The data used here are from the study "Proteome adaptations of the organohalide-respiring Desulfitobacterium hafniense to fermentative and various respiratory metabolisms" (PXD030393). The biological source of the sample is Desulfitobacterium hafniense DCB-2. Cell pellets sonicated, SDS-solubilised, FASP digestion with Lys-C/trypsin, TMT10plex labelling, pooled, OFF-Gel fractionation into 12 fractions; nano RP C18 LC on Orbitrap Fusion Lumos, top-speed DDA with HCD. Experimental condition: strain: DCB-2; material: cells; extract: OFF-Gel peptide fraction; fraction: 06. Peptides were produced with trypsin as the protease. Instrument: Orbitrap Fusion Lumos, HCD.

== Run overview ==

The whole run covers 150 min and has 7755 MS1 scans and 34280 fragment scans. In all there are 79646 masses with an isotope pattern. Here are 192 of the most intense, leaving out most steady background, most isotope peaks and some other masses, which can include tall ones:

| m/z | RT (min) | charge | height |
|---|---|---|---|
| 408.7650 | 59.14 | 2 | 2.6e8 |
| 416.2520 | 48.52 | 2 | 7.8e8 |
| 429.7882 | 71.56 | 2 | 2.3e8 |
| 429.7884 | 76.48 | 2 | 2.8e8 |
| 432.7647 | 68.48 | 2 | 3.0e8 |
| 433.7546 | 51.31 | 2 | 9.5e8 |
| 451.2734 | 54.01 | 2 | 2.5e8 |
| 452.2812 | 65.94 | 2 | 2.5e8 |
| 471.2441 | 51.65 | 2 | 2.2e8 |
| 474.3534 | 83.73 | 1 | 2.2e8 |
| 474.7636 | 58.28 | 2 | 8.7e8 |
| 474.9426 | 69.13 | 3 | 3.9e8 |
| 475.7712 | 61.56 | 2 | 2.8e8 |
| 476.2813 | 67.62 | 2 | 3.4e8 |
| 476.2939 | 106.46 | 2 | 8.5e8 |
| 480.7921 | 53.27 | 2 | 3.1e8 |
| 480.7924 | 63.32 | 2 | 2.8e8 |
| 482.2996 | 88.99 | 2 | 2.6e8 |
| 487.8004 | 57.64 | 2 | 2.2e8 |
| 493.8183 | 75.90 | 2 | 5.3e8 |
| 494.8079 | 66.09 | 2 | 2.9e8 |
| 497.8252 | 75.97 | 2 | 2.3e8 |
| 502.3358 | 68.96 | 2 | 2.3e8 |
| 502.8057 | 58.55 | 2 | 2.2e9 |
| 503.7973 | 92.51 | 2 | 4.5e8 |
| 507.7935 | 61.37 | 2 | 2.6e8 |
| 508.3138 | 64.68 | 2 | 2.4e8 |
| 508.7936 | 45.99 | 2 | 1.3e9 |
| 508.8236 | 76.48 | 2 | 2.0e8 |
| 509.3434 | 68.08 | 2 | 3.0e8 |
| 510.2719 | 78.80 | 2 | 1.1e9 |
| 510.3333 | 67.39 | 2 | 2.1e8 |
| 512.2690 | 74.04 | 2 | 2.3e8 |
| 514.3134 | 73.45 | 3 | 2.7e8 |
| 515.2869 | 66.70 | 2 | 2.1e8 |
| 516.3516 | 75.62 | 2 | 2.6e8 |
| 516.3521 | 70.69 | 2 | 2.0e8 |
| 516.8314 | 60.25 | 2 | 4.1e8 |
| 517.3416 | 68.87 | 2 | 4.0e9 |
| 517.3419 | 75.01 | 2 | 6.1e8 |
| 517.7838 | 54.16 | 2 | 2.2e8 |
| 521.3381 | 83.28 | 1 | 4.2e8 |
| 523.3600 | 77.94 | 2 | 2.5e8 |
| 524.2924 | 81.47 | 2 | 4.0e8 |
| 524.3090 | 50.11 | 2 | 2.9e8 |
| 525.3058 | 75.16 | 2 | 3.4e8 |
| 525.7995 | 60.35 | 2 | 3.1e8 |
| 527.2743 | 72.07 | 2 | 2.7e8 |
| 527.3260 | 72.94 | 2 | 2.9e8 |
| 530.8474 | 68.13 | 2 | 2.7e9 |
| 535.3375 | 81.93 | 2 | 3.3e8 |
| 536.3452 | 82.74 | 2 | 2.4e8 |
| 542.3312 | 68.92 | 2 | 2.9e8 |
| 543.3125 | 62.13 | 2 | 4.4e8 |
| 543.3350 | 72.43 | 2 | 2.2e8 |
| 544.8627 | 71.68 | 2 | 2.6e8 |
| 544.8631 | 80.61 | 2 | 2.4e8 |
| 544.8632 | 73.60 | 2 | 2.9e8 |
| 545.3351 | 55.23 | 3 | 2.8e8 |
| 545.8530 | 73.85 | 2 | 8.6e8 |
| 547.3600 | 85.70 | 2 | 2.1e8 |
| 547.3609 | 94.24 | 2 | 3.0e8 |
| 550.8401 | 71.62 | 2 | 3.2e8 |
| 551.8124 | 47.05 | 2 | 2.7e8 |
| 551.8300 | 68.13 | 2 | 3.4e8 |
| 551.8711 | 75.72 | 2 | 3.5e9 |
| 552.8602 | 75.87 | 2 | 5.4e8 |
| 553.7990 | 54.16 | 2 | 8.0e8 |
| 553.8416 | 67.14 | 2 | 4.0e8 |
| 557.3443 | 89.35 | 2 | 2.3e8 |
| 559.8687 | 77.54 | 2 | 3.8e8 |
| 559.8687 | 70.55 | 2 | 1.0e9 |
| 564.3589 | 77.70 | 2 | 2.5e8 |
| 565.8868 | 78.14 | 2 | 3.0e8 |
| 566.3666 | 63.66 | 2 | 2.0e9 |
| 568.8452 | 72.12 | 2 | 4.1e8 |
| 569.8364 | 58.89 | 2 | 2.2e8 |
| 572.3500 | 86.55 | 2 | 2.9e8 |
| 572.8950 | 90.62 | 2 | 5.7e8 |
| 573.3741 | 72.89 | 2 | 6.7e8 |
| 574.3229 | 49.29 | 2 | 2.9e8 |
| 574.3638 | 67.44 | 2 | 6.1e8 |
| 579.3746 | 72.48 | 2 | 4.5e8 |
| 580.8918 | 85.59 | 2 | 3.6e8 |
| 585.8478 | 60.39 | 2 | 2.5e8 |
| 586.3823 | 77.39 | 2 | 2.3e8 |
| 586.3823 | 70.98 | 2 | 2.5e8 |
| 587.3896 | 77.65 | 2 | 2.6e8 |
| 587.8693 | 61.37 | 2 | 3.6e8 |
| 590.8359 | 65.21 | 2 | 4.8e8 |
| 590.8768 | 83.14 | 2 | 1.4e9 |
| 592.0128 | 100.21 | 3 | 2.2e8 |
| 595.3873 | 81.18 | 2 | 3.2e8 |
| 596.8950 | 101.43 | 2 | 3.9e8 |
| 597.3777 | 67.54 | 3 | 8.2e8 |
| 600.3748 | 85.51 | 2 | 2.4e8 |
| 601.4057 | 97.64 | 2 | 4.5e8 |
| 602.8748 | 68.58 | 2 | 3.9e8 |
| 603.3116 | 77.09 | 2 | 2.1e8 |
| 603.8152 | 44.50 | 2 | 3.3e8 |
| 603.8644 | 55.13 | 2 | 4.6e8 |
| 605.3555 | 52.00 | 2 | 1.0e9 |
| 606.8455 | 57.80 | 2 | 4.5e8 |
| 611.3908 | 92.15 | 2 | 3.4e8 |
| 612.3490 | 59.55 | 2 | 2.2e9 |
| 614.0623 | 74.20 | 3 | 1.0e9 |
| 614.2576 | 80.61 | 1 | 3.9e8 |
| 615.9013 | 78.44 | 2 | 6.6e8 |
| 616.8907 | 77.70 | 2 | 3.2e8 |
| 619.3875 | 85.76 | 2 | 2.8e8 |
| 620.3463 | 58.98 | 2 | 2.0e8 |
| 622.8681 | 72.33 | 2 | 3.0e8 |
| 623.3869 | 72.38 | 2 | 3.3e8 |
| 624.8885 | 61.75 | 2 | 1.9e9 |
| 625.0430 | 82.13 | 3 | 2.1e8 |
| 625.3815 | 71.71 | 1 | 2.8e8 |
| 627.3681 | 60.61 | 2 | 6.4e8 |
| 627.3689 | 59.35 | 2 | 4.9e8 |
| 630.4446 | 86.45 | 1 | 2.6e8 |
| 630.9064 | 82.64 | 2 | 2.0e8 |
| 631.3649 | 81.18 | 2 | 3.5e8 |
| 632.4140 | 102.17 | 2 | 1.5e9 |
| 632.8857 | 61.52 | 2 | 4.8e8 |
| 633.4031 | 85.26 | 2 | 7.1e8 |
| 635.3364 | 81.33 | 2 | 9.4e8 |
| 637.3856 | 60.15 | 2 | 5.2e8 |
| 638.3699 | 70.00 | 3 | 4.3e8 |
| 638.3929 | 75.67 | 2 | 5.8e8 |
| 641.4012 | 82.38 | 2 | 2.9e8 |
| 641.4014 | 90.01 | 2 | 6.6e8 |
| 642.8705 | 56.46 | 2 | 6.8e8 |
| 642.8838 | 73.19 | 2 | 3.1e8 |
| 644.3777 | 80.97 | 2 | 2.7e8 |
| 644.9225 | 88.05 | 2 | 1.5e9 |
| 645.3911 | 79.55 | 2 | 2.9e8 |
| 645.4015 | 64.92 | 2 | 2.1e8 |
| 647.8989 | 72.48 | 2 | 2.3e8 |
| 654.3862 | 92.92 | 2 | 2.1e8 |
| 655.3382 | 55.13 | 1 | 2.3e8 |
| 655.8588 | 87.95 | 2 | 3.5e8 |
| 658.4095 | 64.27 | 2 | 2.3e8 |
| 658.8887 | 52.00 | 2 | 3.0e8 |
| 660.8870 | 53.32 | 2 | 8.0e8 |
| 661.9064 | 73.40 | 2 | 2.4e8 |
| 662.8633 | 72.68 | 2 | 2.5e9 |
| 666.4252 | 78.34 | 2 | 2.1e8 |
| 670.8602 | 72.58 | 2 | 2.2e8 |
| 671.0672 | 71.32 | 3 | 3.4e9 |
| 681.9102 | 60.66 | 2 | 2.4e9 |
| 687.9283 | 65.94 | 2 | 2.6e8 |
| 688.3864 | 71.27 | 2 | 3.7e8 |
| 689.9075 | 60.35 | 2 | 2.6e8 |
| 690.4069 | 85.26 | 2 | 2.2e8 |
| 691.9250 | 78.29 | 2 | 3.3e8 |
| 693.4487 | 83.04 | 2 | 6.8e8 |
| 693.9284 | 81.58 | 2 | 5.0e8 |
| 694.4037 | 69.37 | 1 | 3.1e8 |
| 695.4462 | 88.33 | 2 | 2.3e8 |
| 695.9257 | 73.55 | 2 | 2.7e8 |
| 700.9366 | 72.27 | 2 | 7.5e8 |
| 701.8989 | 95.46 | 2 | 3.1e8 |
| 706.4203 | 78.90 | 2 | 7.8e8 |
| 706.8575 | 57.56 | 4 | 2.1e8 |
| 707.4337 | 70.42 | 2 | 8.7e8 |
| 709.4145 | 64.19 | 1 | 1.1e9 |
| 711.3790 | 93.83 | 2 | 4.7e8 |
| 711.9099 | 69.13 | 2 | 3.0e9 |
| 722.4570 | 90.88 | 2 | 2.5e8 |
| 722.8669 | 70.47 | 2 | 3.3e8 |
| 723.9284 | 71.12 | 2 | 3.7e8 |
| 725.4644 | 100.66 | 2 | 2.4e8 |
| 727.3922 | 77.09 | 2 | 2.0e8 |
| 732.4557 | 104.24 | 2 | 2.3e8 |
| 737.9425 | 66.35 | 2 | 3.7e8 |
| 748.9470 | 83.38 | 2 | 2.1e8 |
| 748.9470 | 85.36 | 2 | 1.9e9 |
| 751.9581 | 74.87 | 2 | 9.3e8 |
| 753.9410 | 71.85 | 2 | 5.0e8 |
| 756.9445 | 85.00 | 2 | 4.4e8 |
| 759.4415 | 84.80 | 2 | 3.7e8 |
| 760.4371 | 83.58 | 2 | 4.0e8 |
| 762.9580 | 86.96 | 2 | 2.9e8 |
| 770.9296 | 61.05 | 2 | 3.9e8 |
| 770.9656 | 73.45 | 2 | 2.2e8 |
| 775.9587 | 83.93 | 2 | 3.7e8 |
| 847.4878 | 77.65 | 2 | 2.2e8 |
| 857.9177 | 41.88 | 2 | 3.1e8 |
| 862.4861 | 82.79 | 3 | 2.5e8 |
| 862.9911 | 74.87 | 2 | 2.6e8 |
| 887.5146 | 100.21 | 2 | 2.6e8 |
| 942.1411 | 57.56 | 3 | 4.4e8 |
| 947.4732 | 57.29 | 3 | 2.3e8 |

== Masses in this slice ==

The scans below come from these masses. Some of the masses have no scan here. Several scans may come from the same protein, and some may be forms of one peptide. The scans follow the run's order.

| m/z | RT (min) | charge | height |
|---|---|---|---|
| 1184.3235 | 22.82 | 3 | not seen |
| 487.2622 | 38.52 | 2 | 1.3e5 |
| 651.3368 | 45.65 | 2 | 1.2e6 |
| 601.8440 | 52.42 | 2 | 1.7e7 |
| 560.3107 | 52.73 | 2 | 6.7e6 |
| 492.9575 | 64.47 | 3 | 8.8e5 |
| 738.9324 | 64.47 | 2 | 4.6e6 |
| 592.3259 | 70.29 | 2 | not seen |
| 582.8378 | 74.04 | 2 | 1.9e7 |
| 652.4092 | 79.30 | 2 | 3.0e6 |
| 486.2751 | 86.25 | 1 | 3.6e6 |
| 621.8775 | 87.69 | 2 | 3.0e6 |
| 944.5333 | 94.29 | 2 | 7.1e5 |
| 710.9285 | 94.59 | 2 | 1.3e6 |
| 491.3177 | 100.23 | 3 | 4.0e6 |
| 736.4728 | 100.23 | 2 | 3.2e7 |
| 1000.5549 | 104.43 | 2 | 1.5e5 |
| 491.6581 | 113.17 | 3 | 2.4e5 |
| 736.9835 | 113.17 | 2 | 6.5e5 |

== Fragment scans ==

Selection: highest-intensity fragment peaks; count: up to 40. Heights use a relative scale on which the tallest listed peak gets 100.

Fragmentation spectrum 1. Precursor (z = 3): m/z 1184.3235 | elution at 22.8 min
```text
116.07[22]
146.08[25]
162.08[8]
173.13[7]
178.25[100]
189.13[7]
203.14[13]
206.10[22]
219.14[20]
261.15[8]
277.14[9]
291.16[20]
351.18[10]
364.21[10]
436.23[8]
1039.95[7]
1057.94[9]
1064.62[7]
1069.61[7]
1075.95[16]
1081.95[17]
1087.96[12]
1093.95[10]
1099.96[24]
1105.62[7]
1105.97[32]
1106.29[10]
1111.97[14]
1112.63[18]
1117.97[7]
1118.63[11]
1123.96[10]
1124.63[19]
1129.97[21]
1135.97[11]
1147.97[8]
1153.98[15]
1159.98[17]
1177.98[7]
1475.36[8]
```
Peptide: no reliable match

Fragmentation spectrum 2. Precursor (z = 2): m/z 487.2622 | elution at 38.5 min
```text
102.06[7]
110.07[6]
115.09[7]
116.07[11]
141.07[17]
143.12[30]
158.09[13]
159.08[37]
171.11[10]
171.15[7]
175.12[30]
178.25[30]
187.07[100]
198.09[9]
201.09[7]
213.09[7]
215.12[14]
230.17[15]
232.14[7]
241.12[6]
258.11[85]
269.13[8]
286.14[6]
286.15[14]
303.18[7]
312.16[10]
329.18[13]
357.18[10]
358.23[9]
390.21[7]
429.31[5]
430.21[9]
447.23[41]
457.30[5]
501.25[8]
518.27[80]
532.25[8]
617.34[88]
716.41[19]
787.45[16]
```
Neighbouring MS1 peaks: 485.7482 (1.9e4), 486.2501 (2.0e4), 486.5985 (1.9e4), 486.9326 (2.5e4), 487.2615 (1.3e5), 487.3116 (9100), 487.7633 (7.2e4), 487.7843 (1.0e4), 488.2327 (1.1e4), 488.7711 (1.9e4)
Peptide: GEAVVAGSAGR
P(correct): 99%
Other possibilities: -
Fragment ions:
* 102.06 = Imm-E
* 143.12 = int. AV-28
* 158.09 = y1-17
* 159.08 = a2
* 171.11 = int. AV
* 175.12 = y1
* 187.07 = b2
* 201.09 = int. EA
* 215.12 = y2-17
* 232.14 = y2
* 258.11 = b3
* 286.15 = y3-17
* 303.18 = y3
* 329.18 = a4
* 357.18 = b4
* 390.21 = y4
* 430.21 = y5-17
* 447.23 = y5
* 501.25 = y6-17
* 518.27 = y6
* 617.34 = y7
* 716.41 = y8
* 787.45 = y9

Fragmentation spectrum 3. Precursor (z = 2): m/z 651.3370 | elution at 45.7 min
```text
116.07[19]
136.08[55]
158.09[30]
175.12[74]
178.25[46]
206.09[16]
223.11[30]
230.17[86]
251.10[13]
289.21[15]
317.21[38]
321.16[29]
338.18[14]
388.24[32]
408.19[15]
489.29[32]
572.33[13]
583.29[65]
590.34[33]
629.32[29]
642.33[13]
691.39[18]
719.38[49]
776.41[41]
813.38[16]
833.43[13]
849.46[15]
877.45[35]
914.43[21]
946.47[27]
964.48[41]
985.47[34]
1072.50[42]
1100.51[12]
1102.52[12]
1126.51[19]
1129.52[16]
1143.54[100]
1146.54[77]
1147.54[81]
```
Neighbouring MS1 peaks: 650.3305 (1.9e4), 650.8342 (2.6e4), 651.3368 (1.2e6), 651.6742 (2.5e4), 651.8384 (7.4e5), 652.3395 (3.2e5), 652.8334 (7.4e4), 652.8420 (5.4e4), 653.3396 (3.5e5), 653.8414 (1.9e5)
Peptide: [+229.1629]-SATTEGTSYR
P(correct): 99%
Other possibilities: -
Fragment ions:
* 136.08 = Imm-Y
* 158.09 = y1-17
* 175.12 = y1
* 223.11 = int. SY-28
* 230.17 = whole tag
* 251.10 = int. SY
* 289.21 = a1
* 317.21 = b1
* 321.16 = y2-17
* 338.18 = y2
* 388.24 = b2
* 408.19 = y3-17
* 489.29 = b3
* 572.33 = b4-18
* 583.29 = y5
* 590.34 = b4
* 642.33 = precursor-18(2+)
* 691.39 = a5
* 719.38 = b5
* 776.41 = b6
* 813.38 = y7
* 849.46 = a7
* 877.45 = b7
* 914.43 = y8
* 946.47 = b8-18
* 964.48 = b8
* 985.47 = y9

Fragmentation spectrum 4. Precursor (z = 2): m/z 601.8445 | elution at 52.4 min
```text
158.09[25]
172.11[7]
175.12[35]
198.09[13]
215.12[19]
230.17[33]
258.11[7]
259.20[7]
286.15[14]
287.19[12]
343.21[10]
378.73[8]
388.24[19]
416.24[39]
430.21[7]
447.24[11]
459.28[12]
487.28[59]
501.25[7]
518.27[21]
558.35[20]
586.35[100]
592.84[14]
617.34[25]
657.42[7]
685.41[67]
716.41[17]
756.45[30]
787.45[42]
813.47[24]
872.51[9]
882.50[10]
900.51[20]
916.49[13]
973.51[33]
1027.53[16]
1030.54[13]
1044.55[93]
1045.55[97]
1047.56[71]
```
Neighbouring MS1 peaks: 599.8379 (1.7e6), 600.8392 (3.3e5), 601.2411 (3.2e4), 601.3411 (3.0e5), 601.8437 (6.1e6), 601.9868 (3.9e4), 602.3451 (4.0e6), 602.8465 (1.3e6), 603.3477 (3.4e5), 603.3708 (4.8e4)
Against scan 2, the neutral mass is about 229.16 Da heavier. Recurring here: scan 2's y1, y5, y6, y7, y8 and y9. Shifted by that mass: scan 2's b2 to 416.24, b3 to 487.28, b4 to 586.35.
Peptide: [+229.1629]-GEAVVAGSAGR
P(correct): 99%
Other possibilities: -
Fragment ions:
* 158.09 = y1-17
* 175.12 = y1
* 215.12 = y2-17
* 230.17 = whole tag
* 259.20 = a1
* 286.15 = y3-17
* 287.19 = b1
* 388.24 = a2
* 416.24 = b2
* 430.21 = y5-17
* 447.24 = y5
* 459.28 = a3
* 487.28 = b3
* 501.25 = y6-17
* 518.27 = y6
* 558.35 = a4
* 586.35 = b4
* 592.84 = precursor-18(2+)
* 617.34 = y7
* 657.42 = a5
* 685.41 = b5
* 716.41 = y8
* 756.45 = b6
* 787.45 = y9
* 813.47 = b7
* 872.51 = a8
* 882.50 = b8-18
* 900.51 = b8
* 916.49 = y10

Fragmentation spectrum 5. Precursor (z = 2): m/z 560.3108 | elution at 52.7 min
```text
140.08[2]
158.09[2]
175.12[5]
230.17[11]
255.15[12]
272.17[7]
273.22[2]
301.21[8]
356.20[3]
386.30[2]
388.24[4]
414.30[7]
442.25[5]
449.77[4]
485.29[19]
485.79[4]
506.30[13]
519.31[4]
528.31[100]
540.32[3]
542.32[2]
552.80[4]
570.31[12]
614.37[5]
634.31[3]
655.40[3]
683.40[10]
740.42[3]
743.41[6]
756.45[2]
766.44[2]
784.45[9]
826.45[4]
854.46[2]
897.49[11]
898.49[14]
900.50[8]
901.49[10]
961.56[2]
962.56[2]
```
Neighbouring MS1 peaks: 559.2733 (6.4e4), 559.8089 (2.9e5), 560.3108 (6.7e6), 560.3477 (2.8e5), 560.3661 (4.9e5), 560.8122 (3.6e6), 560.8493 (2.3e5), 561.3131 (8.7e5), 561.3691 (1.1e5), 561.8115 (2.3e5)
Peptide: [+229.1629]-M[+15.9949]EQLTPR
P(correct): 90%
Other possibilities: -
Fragment ions:
* 158.09 = y1-17
* 175.12 = y1
* 230.17 = whole tag
* 255.15 = y2-17
* 272.17 = y2
* 356.20 = y3-17
* 442.25 = b2-64
* 528.31 = precursor-64(2+)
* 570.31 = b3-64
* 614.37 = y5
* 634.31 = b3
* 683.40 = b4-64
* 743.41 = y6
* 784.45 = b5-64

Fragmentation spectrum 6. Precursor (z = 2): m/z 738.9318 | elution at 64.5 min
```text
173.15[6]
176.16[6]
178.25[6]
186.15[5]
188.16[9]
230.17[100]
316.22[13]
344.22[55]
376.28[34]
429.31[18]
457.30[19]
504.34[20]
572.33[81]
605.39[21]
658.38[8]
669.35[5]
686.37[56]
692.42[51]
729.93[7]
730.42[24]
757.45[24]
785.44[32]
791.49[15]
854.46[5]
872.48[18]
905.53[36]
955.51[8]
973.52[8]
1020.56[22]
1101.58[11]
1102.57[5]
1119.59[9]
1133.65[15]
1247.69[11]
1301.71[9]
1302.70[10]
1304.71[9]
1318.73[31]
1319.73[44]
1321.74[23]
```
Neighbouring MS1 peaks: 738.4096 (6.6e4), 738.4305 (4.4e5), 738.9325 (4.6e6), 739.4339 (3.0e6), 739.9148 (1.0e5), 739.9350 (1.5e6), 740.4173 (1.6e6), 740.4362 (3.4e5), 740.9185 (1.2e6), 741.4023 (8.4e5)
Peptide: [+229.1629]-NLDNVSTQK[+229.1629]
P(correct): 99%
Other possibilities: -
Fragment ions:
* 230.17 = whole tag
* 316.22 = a1
* 344.22 = b1
* 376.28 = y1
* 429.31 = a2
* 457.30 = b2
* 504.34 = y2
* 572.33 = b3
* 605.39 = y3
* 658.38 = a4
* 669.35 = b4-17
* 686.37 = b4
* 692.42 = y4
* 729.93 = precursor-18(2+)
* 730.42 = precursor-17(2+)
* 757.45 = a5
* 785.44 = b5
* 791.49 = y5
* 854.46 = b6-18
* 872.48 = b6
* 905.53 = y6
* 955.51 = b7-18
* 973.52 = b7
* 1020.56 = y7
* 1101.58 = b8
* 1133.65 = y8

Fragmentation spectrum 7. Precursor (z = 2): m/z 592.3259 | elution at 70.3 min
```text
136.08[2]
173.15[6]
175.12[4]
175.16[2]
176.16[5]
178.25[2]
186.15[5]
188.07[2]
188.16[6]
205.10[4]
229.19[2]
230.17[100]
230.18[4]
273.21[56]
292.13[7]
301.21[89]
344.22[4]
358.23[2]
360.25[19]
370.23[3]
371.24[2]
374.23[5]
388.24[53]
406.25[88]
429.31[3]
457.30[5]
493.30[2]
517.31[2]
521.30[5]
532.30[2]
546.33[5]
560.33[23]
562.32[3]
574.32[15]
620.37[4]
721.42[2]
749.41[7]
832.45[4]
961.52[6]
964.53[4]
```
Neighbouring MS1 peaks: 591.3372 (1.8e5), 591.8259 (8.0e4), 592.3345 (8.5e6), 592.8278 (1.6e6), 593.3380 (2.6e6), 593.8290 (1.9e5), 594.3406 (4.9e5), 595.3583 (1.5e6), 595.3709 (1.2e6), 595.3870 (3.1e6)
Peptide: [+229.1629]-NIYEM[+15.9949]IR
P(correct): 90%
Other possibilities: -
Fragment ions:
* 136.08 = Imm-Y
* 175.12 = y1
* 230.17 = whole tag
* 344.22 = b1
* 371.24 = y3-64
* 429.31 = a2
* 457.30 = b2
* 560.33 = precursor-64(2+)
* 620.37 = b3
* 721.42 = a4
* 749.41 = b4
* 832.45 = b5-64

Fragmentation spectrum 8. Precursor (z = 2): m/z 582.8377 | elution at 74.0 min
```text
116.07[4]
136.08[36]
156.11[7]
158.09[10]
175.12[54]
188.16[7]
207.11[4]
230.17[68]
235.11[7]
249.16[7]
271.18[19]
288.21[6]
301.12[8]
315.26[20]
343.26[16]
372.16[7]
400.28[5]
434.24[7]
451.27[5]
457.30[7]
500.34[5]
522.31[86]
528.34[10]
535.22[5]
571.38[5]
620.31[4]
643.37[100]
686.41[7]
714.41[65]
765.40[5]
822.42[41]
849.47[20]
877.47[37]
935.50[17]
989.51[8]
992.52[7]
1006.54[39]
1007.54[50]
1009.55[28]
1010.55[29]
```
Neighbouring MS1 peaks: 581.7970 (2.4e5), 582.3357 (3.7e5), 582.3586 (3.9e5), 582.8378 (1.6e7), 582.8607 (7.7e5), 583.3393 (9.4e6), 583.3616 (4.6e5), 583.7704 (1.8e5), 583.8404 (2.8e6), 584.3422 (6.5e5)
Peptide: [+229.1629]-IGGADAYIR
P(correct): 99%
Other possibilities: -
Fragment ions:
* 136.08 = Imm-Y
* 158.09 = y1-17
* 175.12 = y1
* 207.11 = int. AY-28
* 230.17 = whole tag
* 235.11 = int. AY
* 271.18 = y2-17
* 288.21 = y2
* 301.12 = int. GGAD
* 315.26 = a1
* 343.26 = b1
* 400.28 = b2
* 434.24 = y3-17
* 451.27 = y3
* 457.30 = b3
* 500.34 = a4
* 522.31 = y4
* 528.34 = b4
* 620.31 = y5-17
* 643.37 = b5
* 686.41 = a6
* 714.41 = b6
* 765.40 = y7
* 822.42 = y8
* 849.47 = a7
* 877.47 = b7

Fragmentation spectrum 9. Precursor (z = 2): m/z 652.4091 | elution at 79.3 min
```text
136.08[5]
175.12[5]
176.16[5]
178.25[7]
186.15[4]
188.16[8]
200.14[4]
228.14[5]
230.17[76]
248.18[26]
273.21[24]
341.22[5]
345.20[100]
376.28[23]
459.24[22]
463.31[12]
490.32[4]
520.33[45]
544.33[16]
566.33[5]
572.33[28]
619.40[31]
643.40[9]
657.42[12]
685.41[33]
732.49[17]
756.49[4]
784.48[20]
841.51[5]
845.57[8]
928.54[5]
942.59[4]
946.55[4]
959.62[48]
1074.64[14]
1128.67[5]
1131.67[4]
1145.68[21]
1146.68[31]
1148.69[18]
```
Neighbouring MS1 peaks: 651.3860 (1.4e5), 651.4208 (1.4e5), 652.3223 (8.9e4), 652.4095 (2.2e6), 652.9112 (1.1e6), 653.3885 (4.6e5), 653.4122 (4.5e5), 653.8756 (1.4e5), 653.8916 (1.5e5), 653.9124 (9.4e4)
Peptide: [+229.1629]-N[+0.9840]NLLVGSK[+229.1629]
P(correct): 99%
Other possibilities: -
Fragment ions:
* 200.14 = int. NL-28
* 228.14 = int. NL
* 230.17 = whole tag
* 341.22 = int. NLL
* 345.20 = b1
* 376.28 = y1
* 459.24 = b2
* 463.31 = y2
* 520.33 = y3
* 544.33 = a3
* 572.33 = b3
* 619.40 = y4
* 643.40 = precursor-18(2+)
* 657.42 = a4
* 685.41 = b4
* 732.49 = y5
* 756.49 = a5
* 784.48 = b5
* 841.51 = b6
* 845.57 = y6
* 928.54 = b7
* 942.59 = y7-17
* 959.62 = y7

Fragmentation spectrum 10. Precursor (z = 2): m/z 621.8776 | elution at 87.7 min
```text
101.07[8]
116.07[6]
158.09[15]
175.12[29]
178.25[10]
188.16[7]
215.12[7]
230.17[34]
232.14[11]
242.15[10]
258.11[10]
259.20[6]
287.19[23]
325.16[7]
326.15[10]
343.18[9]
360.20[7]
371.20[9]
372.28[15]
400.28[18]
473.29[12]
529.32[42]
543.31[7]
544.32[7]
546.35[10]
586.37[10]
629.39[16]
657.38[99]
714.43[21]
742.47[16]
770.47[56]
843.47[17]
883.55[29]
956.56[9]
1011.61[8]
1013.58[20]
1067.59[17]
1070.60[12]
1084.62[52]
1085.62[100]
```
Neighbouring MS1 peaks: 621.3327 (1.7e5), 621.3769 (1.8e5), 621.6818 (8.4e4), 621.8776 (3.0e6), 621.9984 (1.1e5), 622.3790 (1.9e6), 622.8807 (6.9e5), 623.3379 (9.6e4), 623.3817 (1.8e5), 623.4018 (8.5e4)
Peptide: [+229.1629]-GIEQILQGR
P(correct): 99%
Other possibilities: -
Fragment ions:
* 101.07 = Imm-Q
* 158.09 = y1-17
* 175.12 = y1
* 215.12 = y2-17
* 230.17 = whole tag
* 232.14 = y2
* 242.15 = int. QI
* 258.11 = int. EQ
* 259.20 = a1
* 287.19 = b1
* 343.18 = y3-17
* 360.20 = y3
* 371.20 = int. IEQ
* 372.28 = a2
* 400.28 = b2
* 473.29 = y4
* 529.32 = b3
* 586.37 = y5
* 629.39 = a4
* 657.38 = b4
* 714.43 = y6
* 742.47 = a5
* 770.47 = b5
* 843.47 = y7
* 883.55 = b6
* 956.56 = y8
* 1011.61 = b7

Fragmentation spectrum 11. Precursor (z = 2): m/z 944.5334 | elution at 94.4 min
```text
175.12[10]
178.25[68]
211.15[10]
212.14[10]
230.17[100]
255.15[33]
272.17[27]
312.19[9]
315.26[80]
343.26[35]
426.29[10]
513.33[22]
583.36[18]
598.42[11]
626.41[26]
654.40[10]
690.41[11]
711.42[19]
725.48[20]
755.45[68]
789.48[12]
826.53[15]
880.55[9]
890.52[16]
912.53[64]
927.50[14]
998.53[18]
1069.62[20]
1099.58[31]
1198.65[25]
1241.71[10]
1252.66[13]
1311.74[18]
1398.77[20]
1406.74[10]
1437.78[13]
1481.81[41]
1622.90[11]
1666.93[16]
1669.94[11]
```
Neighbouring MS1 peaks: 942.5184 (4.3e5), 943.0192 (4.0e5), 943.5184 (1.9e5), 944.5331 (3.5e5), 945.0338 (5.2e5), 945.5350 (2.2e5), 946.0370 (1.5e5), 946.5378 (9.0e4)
Peptide: [+229.1629]-IM[+15.9949]SLVTAGDTAPLTPR
P(correct): 99%
Other possibilities: -
Fragment ions:
* 175.12 = y1
* 211.15 = int. PL
* 230.17 = whole tag
* 255.15 = y2-17
* 272.17 = y2
* 312.19 = int. PLT
* 315.26 = a1
* 343.26 = b1
* 426.29 = b2-64
* 513.33 = b3-64
* 583.36 = y5
* 626.41 = b4-64
* 654.40 = y6
* 690.41 = b4
* 725.48 = b5-64
* 755.45 = y7
* 789.48 = b5
* 826.53 = b6-64
* 890.52 = b6
* 912.53 = precursor-64(2+)
* 927.50 = y9
* 998.53 = y10
* 1069.62 = b9-64
* 1099.58 = y11
* 1198.65 = y12
* 1241.71 = b11-64
* 1311.74 = y13
* 1398.77 = y14
* 1481.81 = y15-64

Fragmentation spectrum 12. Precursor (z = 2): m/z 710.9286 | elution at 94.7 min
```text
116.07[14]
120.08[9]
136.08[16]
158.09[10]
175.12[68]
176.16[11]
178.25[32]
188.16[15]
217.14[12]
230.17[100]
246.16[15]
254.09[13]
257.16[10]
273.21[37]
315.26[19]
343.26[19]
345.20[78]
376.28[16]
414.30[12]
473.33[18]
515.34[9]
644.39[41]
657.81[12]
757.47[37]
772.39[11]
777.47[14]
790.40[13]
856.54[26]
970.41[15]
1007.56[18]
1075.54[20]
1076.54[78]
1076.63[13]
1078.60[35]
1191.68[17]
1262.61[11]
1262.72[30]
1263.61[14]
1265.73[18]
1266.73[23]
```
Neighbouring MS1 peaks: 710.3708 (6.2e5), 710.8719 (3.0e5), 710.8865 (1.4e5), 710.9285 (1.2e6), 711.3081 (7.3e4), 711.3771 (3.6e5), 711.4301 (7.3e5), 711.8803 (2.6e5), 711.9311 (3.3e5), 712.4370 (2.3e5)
Peptide: [+229.1629]-LATEIVYGAVR
P(correct): 99%
Other possibilities: -
Fragment ions:
* 136.08 = Imm-Y
* 158.09 = y1-17
* 175.12 = y1
* 230.17 = whole tag
* 257.16 = y2-17
* 315.26 = a1
* 343.26 = b1
* 414.30 = b2
* 515.34 = b3
* 644.39 = b4
* 757.47 = b5
* 777.47 = y7
* 856.54 = b6
* 1007.56 = y9
* 1076.63 = b8
* 1078.60 = y10

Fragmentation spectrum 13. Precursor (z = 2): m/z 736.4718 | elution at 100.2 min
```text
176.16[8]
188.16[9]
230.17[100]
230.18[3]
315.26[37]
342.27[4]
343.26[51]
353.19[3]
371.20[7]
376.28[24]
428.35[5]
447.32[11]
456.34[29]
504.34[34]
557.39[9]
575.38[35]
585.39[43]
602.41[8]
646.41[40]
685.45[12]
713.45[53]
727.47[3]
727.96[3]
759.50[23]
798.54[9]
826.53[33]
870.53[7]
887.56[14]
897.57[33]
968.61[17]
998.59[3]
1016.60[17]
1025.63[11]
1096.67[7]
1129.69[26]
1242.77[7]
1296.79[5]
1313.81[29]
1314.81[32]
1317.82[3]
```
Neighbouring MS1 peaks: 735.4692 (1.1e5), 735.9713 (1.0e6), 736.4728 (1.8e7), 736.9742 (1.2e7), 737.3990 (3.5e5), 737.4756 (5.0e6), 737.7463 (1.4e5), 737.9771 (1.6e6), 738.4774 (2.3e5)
Peptide: [+229.1629]-ILEQLAAGAK[+229.1629]
P(correct): 99%
Other possibilities: -
Fragment ions:
* 230.17 = whole tag
* 315.26 = a1
* 343.26 = b1
* 353.19 = int. LEQ-18
* 371.20 = int. LEQ
* 376.28 = y1
* 428.35 = a2
* 447.32 = y2
* 456.34 = b2
* 504.34 = y3
* 557.39 = a3
* 575.38 = y4
* 585.39 = b3
* 646.41 = y5
* 685.45 = a4
* 713.45 = b4
* 727.47 = precursor-18(2+)
* 727.96 = precursor-17(2+)
* 759.50 = y6
* 798.54 = a5
* 826.53 = b5
* 870.53 = y7-17
* 887.56 = y7
* 897.57 = b6
* 968.61 = b7
* 998.59 = y8-18
* 1016.60 = y8
* 1025.63 = b8
* 1096.67 = b9
* 1129.69 = y9

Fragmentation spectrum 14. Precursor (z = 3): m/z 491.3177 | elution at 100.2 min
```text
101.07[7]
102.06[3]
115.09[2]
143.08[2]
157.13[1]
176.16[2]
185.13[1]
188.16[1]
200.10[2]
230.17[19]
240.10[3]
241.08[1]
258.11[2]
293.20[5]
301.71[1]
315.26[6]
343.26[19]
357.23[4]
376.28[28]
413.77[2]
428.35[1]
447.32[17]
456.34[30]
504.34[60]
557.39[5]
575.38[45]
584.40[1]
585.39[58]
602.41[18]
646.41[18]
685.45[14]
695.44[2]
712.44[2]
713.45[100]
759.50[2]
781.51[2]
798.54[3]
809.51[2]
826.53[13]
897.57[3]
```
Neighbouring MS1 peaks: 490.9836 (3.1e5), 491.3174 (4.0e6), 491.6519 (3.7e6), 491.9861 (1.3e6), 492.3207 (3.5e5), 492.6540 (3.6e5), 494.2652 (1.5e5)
The same neutral mass as scan 13, in a different charge state and at about the same time. Recurring here: that scan's b5, b6, y1, y2, y3, y4, y5 and y6.
Peptide: [+229.1629]-ILEQLAAGAK[+229.1629]
P(correct): 99%
Other possibilities: -
Fragment ions:
* 101.07 = Imm-Q
* 102.06 = Imm-E
* 115.09 = int. AA-28
* 143.08 = int. AA
* 157.13 = int. LA-28
* 185.13 = int. LA
* 200.10 = int. AAG
* 230.17 = whole tag
* 240.10 = int. EQ-18
* 258.11 = int. EQ
* 315.26 = a1
* 343.26 = b1
* 376.28 = y1
* 428.35 = a2
* 447.32 = y2
* 456.34 = b2
* 504.34 = y3
* 557.39 = a3
* 575.38 = y4
* 585.39 = b3
* 646.41 = y5
* 685.45 = a4
* 695.44 = b4-18
* 713.45 = b4
* 759.50 = y6
* 798.54 = a5
* 809.51 = b5-17
* 826.53 = b5
* 897.57 = b6

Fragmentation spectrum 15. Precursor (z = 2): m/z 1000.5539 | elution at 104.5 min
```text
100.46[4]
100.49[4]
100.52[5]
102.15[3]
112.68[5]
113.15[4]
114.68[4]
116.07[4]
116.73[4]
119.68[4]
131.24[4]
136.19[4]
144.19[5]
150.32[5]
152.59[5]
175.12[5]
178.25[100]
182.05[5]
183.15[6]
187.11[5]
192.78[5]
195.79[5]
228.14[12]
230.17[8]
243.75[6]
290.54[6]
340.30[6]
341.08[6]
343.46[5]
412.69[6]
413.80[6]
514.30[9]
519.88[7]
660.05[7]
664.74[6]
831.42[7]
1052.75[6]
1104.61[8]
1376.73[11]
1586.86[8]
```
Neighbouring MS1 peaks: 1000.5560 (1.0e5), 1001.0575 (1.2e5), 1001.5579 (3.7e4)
Peptide: unassigned

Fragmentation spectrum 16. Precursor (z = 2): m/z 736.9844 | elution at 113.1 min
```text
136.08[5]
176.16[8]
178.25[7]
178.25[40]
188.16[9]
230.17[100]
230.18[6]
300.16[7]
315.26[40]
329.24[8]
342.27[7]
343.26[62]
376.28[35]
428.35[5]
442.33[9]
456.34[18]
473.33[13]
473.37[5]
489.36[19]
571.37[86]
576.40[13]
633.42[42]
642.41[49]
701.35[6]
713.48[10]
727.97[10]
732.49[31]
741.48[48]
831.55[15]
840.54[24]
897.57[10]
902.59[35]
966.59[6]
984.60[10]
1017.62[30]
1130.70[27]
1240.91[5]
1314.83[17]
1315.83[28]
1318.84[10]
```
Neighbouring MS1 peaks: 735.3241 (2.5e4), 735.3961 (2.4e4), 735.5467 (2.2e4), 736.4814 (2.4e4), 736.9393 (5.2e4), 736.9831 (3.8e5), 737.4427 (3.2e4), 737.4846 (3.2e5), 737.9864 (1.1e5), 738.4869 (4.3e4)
Peptide: [+229.1629]-IIDAVVGSLK[+229.1629]
P(correct): 99%
Other possibilities: -
Fragment ions:
* 230.17 = whole tag
* 300.16 = int. IDA
* 315.26 = a1
* 343.26 = b1
* 376.28 = y1
* 428.35 = a2
* 456.34 = b2
* 489.36 = y2
* 571.37 = b3
* 576.40 = y3
* 633.42 = y4
* 642.41 = b4
* 713.48 = a5
* 727.97 = precursor-18(2+)
* 732.49 = y5
* 741.48 = b5
* 831.55 = y6
* 840.54 = b6
* 897.57 = b7
* 902.59 = y7
* 966.59 = b8-18
* 984.60 = b8
* 1017.62 = y8
* 1130.70 = y9

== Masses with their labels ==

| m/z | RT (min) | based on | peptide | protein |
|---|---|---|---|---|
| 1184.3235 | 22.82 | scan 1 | unassigned | - |
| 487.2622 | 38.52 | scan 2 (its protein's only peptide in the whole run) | GEAVVAGSAGR | Copper ion binding protein (B8FRI2) (rests on one peptide) |
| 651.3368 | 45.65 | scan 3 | [+229.1629]-SATTEGTSYR | GntR domain protein (B8FWM2) |
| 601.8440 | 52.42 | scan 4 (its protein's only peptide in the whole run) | [+229.1629]-GEAVVAGSAGR | Copper ion binding protein (B8FRI2) (rests on one peptide) |
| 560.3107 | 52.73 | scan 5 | [+229.1629]-M[+15.9949]EQLTPR | hslU |
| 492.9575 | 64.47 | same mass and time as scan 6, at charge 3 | [+229.1629]-NLDNVSTQK[+229.1629] | Ig domain protein (B8FWI4) |
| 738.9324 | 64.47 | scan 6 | [+229.1629]-NLDNVSTQK[+229.1629] | Ig domain protein (B8FWI4) |
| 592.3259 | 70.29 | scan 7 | [+229.1629]-NIYEM[+15.9949]IR | GntR domain protein (B8FWM2) |
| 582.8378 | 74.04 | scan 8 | [+229.1629]-IGGADAYIR | Ig domain protein (B8FWI4) |
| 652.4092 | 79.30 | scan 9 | [+229.1629]-N[+0.9840]NLLVGSK[+229.1629] | Ig domain protein (B8FWI4) |
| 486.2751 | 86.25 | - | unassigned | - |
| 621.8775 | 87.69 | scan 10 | [+229.1629]-GIEQILQGR | Nickel-dependent hydrogenase large subunit (B8G2D8) |
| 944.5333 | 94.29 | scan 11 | [+229.1629]-IM[+15.9949]SLVTAGDTAPLTPR | Nickel-dependent hydrogenase large subunit (B8G2D8) |
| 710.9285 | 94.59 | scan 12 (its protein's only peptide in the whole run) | [+229.1629]-LATEIVYGAVR | Peptidase M28 (B8FTW6) (rests on one peptide) |
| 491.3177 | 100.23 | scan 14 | [+229.1629]-ILEQLAAGAK[+229.1629] | Methyl-accepting chemotaxis sensory transducer (B8FVW4) |
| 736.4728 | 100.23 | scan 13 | [+229.1629]-ILEQLAAGAK[+229.1629] | Methyl-accepting chemotaxis sensory transducer (B8FVW4) |
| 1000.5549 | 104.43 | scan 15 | unassigned | - |
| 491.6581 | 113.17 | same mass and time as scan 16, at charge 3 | [+229.1629]-IIDAVVGSLK[+229.1629] | Uncharacterized protein (B8FYM3) |
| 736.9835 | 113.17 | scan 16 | [+229.1629]-IIDAVVGSLK[+229.1629] | Uncharacterized protein (B8FYM3) |

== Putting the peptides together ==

- Scans 3 and 7: 2 peptides of GntR domain protein (Dhaf_4519, B8FWM2). These scans cover residues 188-197 and 204-210 of its 240 residues.
- Scans 6, 8 and 9: 3 peptides of Ig domain protein (Dhaf_4481, B8FWI4). These scans cover residues 228-236, 365-373 and 539-546 of its 637 residues.
- Scans 10 and 11: 2 peptides of Nickel-dependent hydrogenase large subunit (Dhaf_3270, B8G2D8). These scans cover residues 40-48 and 139-154 of its 517 residues.